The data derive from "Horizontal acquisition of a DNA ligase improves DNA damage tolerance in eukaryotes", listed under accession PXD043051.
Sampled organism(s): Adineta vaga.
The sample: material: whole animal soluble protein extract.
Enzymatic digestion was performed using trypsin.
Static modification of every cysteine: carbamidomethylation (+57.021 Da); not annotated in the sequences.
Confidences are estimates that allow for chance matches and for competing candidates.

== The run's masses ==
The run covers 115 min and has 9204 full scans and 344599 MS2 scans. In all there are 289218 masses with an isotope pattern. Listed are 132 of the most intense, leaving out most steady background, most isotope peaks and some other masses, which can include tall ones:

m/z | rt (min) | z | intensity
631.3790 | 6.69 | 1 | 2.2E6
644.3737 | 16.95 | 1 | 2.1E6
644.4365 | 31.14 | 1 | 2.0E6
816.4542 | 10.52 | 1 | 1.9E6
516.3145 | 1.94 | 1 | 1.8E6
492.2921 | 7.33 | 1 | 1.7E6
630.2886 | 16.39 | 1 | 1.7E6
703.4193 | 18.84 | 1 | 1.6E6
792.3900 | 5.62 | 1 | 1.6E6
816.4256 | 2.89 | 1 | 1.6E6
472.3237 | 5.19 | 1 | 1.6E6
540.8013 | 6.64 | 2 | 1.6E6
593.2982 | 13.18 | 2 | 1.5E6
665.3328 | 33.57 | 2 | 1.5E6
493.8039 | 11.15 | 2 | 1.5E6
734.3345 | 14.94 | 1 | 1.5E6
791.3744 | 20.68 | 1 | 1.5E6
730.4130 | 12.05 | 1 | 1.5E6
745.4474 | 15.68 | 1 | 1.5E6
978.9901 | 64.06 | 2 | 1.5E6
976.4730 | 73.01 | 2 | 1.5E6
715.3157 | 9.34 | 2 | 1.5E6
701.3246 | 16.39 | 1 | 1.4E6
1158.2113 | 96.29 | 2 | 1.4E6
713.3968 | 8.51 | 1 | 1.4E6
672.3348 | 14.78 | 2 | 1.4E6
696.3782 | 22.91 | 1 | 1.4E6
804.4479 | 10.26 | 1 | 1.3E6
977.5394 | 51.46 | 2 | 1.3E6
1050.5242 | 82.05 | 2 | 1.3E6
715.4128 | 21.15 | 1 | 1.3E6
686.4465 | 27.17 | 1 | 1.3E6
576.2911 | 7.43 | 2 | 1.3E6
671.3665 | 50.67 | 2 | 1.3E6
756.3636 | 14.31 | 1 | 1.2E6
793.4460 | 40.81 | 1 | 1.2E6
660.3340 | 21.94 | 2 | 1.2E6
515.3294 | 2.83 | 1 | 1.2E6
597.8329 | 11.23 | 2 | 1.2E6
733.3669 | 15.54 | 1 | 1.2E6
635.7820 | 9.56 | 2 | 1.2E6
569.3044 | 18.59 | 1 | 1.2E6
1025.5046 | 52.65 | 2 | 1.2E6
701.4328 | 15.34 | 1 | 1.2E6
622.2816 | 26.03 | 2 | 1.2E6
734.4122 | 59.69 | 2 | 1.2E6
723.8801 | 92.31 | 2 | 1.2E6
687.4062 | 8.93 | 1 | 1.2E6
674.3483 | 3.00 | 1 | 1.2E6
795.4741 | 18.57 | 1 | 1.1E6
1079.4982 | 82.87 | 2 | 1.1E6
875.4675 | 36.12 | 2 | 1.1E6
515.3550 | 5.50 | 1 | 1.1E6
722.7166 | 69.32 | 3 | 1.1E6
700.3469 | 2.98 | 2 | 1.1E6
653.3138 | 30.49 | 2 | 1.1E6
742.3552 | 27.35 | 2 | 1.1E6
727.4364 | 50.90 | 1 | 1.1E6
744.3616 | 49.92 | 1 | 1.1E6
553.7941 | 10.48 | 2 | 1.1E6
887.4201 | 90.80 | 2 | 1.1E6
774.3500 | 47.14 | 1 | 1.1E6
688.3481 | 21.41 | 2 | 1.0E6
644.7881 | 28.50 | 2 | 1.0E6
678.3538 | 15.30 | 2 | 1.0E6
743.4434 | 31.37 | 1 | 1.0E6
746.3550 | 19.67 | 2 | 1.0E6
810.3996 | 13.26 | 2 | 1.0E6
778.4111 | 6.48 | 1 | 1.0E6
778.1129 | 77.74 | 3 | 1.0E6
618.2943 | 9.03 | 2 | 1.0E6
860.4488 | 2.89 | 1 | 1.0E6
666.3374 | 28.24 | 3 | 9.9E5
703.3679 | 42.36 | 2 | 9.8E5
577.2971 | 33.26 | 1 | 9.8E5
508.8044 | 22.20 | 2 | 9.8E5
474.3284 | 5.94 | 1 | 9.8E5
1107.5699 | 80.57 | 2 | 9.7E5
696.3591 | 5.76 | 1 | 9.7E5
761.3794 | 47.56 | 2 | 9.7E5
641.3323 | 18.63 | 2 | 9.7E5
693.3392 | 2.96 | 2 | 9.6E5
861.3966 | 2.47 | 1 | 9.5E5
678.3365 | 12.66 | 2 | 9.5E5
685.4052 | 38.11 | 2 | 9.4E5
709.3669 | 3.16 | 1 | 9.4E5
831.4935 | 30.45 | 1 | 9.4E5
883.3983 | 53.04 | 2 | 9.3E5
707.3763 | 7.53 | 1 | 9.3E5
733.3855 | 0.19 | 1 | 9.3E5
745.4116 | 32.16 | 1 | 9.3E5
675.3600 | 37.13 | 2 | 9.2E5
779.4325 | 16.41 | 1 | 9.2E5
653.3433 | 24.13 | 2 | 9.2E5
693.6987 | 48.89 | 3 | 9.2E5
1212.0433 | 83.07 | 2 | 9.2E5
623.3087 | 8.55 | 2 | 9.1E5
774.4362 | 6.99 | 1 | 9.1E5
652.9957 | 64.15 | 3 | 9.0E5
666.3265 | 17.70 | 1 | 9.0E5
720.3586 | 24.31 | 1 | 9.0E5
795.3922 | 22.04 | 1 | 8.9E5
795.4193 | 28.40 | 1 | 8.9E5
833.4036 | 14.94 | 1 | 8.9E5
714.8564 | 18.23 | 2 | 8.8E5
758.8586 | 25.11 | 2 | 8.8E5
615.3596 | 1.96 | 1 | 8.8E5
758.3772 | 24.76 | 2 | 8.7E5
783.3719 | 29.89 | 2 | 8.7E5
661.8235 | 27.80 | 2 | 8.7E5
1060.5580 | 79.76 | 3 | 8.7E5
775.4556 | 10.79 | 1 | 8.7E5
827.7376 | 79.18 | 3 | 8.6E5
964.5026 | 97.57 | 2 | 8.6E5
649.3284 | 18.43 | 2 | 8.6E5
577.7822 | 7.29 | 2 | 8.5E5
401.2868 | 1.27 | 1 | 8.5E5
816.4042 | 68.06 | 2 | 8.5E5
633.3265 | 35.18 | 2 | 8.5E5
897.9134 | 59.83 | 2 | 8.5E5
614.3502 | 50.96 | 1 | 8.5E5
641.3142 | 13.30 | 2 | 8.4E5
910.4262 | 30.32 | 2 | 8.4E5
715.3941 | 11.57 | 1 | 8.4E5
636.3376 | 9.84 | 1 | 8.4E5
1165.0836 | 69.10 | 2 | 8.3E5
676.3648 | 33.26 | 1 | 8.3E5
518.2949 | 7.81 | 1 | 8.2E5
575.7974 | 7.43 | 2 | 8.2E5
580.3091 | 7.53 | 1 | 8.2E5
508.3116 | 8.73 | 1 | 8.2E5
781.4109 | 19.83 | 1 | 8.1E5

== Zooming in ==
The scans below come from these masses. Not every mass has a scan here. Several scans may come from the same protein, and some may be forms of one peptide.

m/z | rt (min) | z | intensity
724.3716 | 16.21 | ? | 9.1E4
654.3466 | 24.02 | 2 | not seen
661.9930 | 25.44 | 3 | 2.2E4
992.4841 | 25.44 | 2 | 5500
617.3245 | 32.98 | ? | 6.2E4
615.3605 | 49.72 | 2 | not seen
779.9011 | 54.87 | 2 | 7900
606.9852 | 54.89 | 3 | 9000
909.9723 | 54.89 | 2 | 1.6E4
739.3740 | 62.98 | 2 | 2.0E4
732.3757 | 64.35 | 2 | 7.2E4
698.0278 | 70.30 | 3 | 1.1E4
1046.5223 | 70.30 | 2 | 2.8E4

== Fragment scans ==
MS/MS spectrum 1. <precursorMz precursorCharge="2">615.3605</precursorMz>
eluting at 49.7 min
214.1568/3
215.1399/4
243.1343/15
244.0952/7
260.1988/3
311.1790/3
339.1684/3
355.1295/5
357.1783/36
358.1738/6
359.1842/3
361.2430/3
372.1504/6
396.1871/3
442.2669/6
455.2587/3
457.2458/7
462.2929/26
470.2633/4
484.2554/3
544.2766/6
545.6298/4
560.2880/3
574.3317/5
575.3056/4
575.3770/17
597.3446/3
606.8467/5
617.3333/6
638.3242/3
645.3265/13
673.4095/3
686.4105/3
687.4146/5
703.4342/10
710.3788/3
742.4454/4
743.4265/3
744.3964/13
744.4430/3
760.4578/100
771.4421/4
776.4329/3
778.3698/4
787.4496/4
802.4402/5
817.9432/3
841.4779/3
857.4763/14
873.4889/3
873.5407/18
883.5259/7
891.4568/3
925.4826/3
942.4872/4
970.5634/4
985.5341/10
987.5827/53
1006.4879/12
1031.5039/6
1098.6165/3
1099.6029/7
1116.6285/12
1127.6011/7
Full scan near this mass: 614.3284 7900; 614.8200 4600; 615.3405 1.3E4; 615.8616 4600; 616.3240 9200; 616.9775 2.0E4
Peptide: IENIGQLTTLK
Posterior probability: 99%
From: Protein phosphatase 1 regulatory subunit 7 (XAT740_LOCUS27180, A0A815BKQ6, Adineta ricciae)
Assigned peaks: {"215.14": "a2", "243.13": "b2", "244.10": "EN internal", "260.20": "y2", "339.17": "b3-H2O", "357.18": "b3", "361.24": "y3", "442.27": "a4", "462.29": "y4", "470.26": "b4", "575.38": "y5", "606.85": "precursor-NH3++", "686.41": "y6-NH3", "703.43": "y6", "742.45": "y7-H2O", "743.43": "y7-NH3", "760.46": "y7", "873.54": "y8", "970.56": "y9-NH3", "987.58": "y9", "1098.62": "y10-H2O", "1099.60": "y10-NH3", "1116.63": "y10"}

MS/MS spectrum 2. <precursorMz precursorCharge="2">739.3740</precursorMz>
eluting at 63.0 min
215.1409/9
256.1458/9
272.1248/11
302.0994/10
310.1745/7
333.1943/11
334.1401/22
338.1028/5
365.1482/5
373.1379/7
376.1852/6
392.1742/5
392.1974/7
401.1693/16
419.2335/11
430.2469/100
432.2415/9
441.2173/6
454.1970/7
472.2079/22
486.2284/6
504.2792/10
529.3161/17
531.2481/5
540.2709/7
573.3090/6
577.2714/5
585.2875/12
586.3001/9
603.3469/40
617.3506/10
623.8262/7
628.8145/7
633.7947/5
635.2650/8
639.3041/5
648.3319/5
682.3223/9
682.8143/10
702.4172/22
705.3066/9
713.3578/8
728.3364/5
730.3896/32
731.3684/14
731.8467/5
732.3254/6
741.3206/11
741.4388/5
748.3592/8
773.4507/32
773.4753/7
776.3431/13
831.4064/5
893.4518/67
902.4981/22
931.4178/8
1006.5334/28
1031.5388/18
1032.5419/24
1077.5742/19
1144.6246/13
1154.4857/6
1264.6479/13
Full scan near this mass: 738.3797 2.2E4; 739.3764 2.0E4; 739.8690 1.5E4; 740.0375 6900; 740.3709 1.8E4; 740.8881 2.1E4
Peptide: FGEIEEAVVITDR
Posterior probability: 90%
From: a variant or close relative of RRM domain-containing protein (EDS130_LOCUS1228, A0A813N1M2, Adineta ricciae)
Assigned peaks: {"334.14": "b3", "504.28": "y4", "603.35": "y5", "628.81": "y11-NH3++", "702.42": "y6", "705.31": "b6", "773.45": "y7", "776.34": "b7", "902.50": "y8", "1031.54": "y9", "1144.62": "y10"}

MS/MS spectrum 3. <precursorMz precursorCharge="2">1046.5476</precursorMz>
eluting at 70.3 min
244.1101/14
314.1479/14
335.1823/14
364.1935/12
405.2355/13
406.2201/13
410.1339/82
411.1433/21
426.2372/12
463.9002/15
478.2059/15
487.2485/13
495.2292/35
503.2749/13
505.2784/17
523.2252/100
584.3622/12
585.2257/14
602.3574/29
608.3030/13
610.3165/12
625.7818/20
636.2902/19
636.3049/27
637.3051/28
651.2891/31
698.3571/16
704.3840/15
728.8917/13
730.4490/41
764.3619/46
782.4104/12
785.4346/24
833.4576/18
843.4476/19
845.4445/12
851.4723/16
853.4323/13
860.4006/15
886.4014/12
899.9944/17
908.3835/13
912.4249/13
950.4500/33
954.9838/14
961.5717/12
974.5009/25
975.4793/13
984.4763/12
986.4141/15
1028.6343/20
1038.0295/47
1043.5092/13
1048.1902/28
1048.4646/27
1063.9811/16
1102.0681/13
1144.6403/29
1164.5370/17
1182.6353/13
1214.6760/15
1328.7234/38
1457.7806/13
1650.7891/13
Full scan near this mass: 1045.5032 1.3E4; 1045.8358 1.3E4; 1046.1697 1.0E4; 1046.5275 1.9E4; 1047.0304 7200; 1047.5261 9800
Peptide: YMDIIQNAINADKVVQEK
Posterior probability: 90%
From: BRO1 domain-containing protein (IZO911_LOCUS6155, A0A813RWH2, Adineta steineri)
Assigned peaks: {"314.15": "QNA internal", "410.13": "b3", "495.23": "a4", "503.27": "y4", "523.23": "b4", "602.36": "y5", "636.30": "b5", "728.89": "y13++", "730.45": "y6", "764.36": "b6", "785.43": "y14++", "833.46": "y15-NH3++", "860.40": "b7-H2O", "1038.03": "precursor-NH3++", "1214.68": "y11", "1328.72": "y12"}

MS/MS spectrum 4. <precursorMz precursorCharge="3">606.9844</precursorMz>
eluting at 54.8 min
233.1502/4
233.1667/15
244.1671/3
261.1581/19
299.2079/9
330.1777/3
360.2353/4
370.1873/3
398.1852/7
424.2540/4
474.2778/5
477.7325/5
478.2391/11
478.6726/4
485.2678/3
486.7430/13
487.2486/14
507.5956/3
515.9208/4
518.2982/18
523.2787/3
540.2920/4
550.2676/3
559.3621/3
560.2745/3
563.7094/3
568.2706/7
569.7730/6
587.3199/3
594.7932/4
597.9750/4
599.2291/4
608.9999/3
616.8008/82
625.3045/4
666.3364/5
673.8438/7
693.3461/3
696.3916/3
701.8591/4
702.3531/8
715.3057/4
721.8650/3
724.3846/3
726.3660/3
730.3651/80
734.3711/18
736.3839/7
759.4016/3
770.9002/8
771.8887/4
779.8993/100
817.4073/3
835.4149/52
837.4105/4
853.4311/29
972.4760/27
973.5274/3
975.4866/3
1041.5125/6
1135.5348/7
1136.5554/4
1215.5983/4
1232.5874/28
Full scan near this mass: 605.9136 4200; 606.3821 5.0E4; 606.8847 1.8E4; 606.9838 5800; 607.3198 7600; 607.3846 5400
Peptide: IFVGGLPYHTTDETLR
Posterior probability: 99%
From: RRM domain-containing protein (EDS130_LOCUS1228, A0A813N1M2, Adineta ricciae)
Assigned peaks: {"233.17": "a2", "261.16": "b2", "360.24": "b3", "398.19": "PYH internal", "474.28": "b5", "477.73": "y8-H2O++", "486.74": "y8++", "487.25": "y13+++", "518.30": "y4", "568.27": "y9++", "616.80": "y10++", "693.35": "y12-NH3++", "701.86": "y12++", "715.31": "PYHTTD internal", "730.37": "y13++", "734.37": "y6", "770.90": "y14-H2O++", "779.90": "y14++", "817.41": "y7-H2O", "835.41": "y7", "853.43": "y15++", "972.48": "y8", "1135.53": "y9", "1232.59": "y10"}

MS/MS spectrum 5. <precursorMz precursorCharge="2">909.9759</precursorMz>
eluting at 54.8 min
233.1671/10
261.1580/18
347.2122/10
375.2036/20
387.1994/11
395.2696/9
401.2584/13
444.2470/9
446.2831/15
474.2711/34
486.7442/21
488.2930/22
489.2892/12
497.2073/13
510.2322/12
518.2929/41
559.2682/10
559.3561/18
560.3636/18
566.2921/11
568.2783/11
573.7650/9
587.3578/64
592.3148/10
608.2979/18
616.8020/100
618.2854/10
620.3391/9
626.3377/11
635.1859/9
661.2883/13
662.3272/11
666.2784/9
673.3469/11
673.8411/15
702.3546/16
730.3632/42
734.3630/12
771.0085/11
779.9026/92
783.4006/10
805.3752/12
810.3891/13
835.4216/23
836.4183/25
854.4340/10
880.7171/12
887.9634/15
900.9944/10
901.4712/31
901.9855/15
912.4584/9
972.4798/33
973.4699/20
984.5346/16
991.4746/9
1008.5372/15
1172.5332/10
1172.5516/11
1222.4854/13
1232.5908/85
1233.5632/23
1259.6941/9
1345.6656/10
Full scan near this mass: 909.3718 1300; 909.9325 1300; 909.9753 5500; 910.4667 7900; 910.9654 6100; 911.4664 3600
Same neutral mass as scan 4, in a different charge state and at about the same time. Shared peaks include that scan's y7, y8, y8++, y9++, y10, y10++, y13++ and y14++.
Peptide: IFVGGLPYHTTDETLR
Posterior probability: 99%
From: RRM domain-containing protein (EDS130_LOCUS1228, A0A813N1M2, Adineta ricciae)
Assigned peaks: {"233.17": "a2", "261.16": "b2", "474.27": "b5", "486.74": "y8++", "518.29": "y4", "559.27": "y9-H2O++", "568.28": "y9++", "587.36": "b6", "616.80": "y10++", "673.35": "y11++", "730.36": "y13++", "734.36": "y6", "779.90": "y14++", "835.42": "y7", "836.42": "y7 isotope", "901.47": "precursor-NH3++", "972.48": "y8", "984.53": "b9", "1232.59": "y10", "1345.67": "y11"}

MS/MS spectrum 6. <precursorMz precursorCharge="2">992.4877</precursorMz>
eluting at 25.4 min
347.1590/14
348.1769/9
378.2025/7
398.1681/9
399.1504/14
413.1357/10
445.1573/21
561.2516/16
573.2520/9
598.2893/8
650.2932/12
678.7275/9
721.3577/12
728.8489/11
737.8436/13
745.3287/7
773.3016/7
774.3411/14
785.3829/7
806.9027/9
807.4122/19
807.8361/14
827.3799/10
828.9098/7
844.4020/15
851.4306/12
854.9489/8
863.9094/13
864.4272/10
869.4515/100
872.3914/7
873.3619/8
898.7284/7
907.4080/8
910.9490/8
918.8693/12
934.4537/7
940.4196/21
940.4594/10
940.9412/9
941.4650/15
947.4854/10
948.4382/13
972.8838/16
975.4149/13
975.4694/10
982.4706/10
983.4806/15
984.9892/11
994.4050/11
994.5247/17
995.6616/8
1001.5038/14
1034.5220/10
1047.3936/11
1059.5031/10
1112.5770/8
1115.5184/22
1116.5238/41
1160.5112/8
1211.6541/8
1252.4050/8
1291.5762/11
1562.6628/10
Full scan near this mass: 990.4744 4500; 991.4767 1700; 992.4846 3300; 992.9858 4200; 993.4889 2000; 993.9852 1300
Peptide: KEDAEEAVKDPNPTIDGR
Posterior probability: 90%
From: RRM domain-containing protein (EDS130_LOCUS1228, A0A813N1M2, Adineta ricciae)
Assigned peaks: {"445.16": "EDAE internal", "573.25": "b5", "598.29": "b11-NH3++", "844.40": "a8", "851.43": "y8-H2O", "863.91": "y16++", "869.45": "y8", "872.39": "b8", "982.47": "b9-H2O", "983.48": "precursor-H2O++", "1112.58": "y10", "1115.52": "b10", "1211.65": "y11"}

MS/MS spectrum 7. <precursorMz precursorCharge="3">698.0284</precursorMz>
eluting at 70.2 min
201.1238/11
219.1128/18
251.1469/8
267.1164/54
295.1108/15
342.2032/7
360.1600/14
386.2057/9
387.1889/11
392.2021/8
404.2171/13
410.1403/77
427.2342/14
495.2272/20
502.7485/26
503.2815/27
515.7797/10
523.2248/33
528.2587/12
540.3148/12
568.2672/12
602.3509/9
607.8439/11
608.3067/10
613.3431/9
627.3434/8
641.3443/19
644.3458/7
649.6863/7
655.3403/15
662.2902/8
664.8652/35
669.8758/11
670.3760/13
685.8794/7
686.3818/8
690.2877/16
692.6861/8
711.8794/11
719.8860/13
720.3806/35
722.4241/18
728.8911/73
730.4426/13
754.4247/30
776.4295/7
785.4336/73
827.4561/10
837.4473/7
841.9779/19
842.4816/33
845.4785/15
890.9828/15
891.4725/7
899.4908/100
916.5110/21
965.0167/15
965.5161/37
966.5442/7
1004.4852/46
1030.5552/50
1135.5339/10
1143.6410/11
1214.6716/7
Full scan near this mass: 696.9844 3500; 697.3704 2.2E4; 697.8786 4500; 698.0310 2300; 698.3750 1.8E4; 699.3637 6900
The same neutral mass as scan 3, in a different charge state and at about the same time. Shared peaks include that scan's b3, b4, y4, y5, y6, y11, y13++ and y14++.
Peptide: YMDIIQNAINADKVVQEK
Posterior probability: 99%
From: BRO1 domain-containing protein (IZO911_LOCUS6155, A0A813RWH2, Adineta steineri)
Assigned peaks: {"267.12": "a2", "295.11": "b2", "342.20": "DII internal", "360.16": "MDI internal", "386.21": "y3-H2O", "387.19": "y3-NH3", "404.22": "y3", "410.14": "b3", "427.23": "IQNA internal", "495.23": "a4", "503.28": "y4", "515.78": "y9++", "523.22": "b4", "602.35": "y5", "607.84": "y11++", "664.87": "y12++", "719.89": "y13-H2O++", "720.38": "y13-NH3++", "728.89": "y13++", "730.44": "y6", "776.43": "y14-H2O++", "785.43": "y14++", "827.46": "y7-H2O", "841.98": "y15++", "842.48": "y15++ isotope", "845.48": "y7", "890.98": "y16-NH3++", "899.49": "y16++", "916.51": "y8", "965.02": "y17++", "1030.56": "y9", "1143.64": "y10", "1214.67": "y11"}

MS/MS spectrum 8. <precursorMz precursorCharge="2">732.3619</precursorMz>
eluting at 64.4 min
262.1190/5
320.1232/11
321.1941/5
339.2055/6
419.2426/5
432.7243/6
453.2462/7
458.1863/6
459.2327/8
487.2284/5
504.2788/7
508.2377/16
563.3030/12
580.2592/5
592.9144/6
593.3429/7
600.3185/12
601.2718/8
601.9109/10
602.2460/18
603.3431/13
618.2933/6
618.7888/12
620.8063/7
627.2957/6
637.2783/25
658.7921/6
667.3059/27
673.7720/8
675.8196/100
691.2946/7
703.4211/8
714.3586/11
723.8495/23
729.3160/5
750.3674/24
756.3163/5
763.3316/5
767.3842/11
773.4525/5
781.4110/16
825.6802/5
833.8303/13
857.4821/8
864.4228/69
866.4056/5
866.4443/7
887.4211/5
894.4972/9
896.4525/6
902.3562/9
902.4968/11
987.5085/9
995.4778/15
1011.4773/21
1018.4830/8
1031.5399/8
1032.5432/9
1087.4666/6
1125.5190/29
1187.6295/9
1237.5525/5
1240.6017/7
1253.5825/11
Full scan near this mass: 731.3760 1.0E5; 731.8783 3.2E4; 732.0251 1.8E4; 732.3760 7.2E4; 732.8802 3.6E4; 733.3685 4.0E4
Peptide: FGDIEEAVVITDR
Posterior probability: 90%
From: a variant or close relative of RRM domain-containing protein (EDS130_LOCUS1228, A0A813N1M2, Adineta ricciae)
Assigned peaks: {"320.12": "b3", "504.28": "y4", "603.34": "y5", "691.29": "b6", "773.45": "y7", "902.50": "y8", "1031.54": "y9", "1032.54": "y9 isotope"}

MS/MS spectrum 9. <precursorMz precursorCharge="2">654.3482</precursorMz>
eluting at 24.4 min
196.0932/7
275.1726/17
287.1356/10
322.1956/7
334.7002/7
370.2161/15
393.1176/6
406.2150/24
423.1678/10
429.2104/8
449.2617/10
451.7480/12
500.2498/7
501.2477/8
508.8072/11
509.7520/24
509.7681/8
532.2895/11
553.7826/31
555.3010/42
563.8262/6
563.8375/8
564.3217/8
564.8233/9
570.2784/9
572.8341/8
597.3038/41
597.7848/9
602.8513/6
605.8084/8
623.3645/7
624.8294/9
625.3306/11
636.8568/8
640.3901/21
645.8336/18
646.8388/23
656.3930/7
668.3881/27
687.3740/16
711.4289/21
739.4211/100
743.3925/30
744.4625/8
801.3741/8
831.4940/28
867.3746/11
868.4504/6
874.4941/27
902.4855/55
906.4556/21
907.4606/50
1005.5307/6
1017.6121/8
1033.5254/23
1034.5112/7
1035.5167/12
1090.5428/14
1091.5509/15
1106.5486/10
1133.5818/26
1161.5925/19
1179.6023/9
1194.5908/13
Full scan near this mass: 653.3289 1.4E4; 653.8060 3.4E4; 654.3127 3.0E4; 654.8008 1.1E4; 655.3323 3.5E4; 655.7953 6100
Peptide: RANVNLAYMGAK
Posterior probability: 90%
From: RRM domain-containing protein (EDS130_LOCUS1228, A0A813N1M2, Adineta ricciae)
Assigned peaks: {"275.17": "y3", "334.70": "b6++", "370.22": "b7++", "406.22": "y4", "451.75": "b8++", "555.30": "b5", "640.39": "a6", "645.83": "precursor-NH3++", "668.39": "b6", "711.43": "a7", "739.42": "b7", "874.49": "a8", "902.49": "b8", "1005.53": "a9", "1033.53": "b9", "1090.54": "b10", "1091.55": "b10 isotope", "1161.59": "b11"}

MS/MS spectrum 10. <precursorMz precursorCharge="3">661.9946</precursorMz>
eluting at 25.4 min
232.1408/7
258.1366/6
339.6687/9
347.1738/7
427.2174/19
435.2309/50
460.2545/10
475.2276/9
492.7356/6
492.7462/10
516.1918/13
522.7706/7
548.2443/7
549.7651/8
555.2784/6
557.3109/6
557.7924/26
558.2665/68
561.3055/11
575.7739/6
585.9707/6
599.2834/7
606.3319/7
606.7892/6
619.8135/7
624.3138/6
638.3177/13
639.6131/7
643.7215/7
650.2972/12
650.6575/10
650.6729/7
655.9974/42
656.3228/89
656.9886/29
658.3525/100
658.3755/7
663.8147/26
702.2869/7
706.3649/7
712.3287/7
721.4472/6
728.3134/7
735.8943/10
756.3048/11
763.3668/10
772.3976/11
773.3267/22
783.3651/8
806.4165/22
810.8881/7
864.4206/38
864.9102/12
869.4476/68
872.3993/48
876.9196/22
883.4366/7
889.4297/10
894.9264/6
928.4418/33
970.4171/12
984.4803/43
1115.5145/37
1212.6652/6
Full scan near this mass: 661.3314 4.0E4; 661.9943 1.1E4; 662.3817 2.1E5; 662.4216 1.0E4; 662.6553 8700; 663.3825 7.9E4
Same neutral mass as scan 6, at another charge and at about the same time. Shared peaks include that scan's b8, b10 and y8.
Peptide: KEDAEEAVKDPNPTIDGR
Posterior probability: 99%
From: RRM domain-containing protein (EDS130_LOCUS1228, A0A813N1M2, Adineta ricciae)
Assigned peaks: {"232.14": "y2", "347.17": "y3", "427.22": "PTID internal", "435.23": "y8++", "460.25": "y4", "492.74": "y9++", "558.27": "b10++", "561.31": "y5", "606.33": "y11++", "606.79": "b11++", "638.32": "PNPTID internal", "656.00": "precursor-H2O+++", "656.32": "precursor-NH3+++", "658.35": "y6", "663.81": "b12++", "702.29": "b6", "706.36": "y13++", "712.33": "b13++", "756.30": "b7-NH3", "772.40": "y7", "773.33": "b7", "806.42": "y15++", "810.89": "b15-NH3++", "869.45": "y8", "872.40": "b8", "876.92": "b16++", "928.44": "y17++", "984.48": "y9", "1115.51": "b10"}

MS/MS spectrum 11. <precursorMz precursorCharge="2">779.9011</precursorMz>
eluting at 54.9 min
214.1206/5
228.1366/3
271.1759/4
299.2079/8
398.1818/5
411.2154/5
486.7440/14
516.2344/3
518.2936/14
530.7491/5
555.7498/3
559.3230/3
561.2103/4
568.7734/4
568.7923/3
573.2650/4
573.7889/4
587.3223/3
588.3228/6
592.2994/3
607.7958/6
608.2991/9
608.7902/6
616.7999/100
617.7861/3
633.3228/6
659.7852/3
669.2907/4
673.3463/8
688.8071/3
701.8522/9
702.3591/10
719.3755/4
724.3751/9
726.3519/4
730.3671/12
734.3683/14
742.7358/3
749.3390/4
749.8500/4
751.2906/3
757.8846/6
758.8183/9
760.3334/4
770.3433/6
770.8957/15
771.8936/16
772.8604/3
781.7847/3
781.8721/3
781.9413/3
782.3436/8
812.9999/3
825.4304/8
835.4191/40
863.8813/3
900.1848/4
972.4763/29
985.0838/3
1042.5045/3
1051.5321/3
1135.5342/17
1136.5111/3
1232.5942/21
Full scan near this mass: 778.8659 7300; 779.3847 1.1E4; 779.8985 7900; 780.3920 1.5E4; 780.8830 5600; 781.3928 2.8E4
Compared with scan 4, this peptide measures about 260.14 Da lighter. Shared peaks include that scan's y7, y8, y8++, y9, y10, y10++, y12++ and y13++.
Peptide: VGGLPYHTTDETLR
Posterior probability: 99%
From: RRM domain-containing protein (EDS130_LOCUS1228, A0A813N1M2, Adineta ricciae)
Assigned peaks: {"214.12": "b3", "228.14": "GGL internal", "271.18": "y2-NH3", "398.18": "PYH internal", "486.74": "y8++", "518.29": "y4", "559.32": "a6", "587.32": "b6", "607.80": "y10-H2O++", "616.80": "y10++", "633.32": "y5", "673.35": "y11++", "701.85": "y12++", "702.36": "y12++ isotope", "724.38": "b7", "730.37": "y13++", "734.37": "y6", "770.90": "precursor-H2O++", "825.43": "b8", "835.42": "y7", "972.48": "y8", "1135.53": "y9", "1232.59": "y10"}

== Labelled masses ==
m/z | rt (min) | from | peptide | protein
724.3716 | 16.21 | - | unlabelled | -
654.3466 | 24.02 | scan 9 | RANVNLAYMGAK | RRM domain-containing protein (A0A813N1M2)
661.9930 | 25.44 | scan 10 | KEDAEEAVKDPNPTIDGR | RRM domain-containing protein (A0A813N1M2)
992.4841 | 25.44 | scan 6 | KEDAEEAVKDPNPTIDGR | RRM domain-containing protein (A0A813N1M2)
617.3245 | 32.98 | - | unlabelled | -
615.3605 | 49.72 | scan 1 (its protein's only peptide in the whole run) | IENIGQLTTLK | Protein phosphatase 1 regulatory subunit 7 (A0A815BKQ6) (rests on one peptide)
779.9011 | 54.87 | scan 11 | VGGLPYHTTDETLR | RRM domain-containing protein (A0A813N1M2)
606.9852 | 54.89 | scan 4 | IFVGGLPYHTTDETLR | RRM domain-containing protein (A0A813N1M2)
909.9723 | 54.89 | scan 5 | IFVGGLPYHTTDETLR | RRM domain-containing protein (A0A813N1M2)
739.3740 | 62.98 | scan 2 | FGEIEEAVVITDR | a variant or close relative of RRM domain-containing protein (A0A813N1M2)
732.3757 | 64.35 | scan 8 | FGDIEEAVVITDR | a variant or close relative of RRM domain-containing protein (A0A813N1M2)
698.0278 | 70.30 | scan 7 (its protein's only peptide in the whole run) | YMDIIQNAINADKVVQEK | BRO1 domain-containing protein (A0A813RWH2) (rests on one peptide)
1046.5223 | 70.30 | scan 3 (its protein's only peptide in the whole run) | YMDIIQNAINADKVVQEK | BRO1 domain-containing protein (A0A813RWH2) (rests on one peptide)

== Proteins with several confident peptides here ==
- Scans 2, 4, 5, 6, 8, 9, 10 and 11: 6 peptides of RRM domain-containing protein (EDS130_LOCUS1228, A0A813N1M2, Adineta ricciae) or of its close relatives.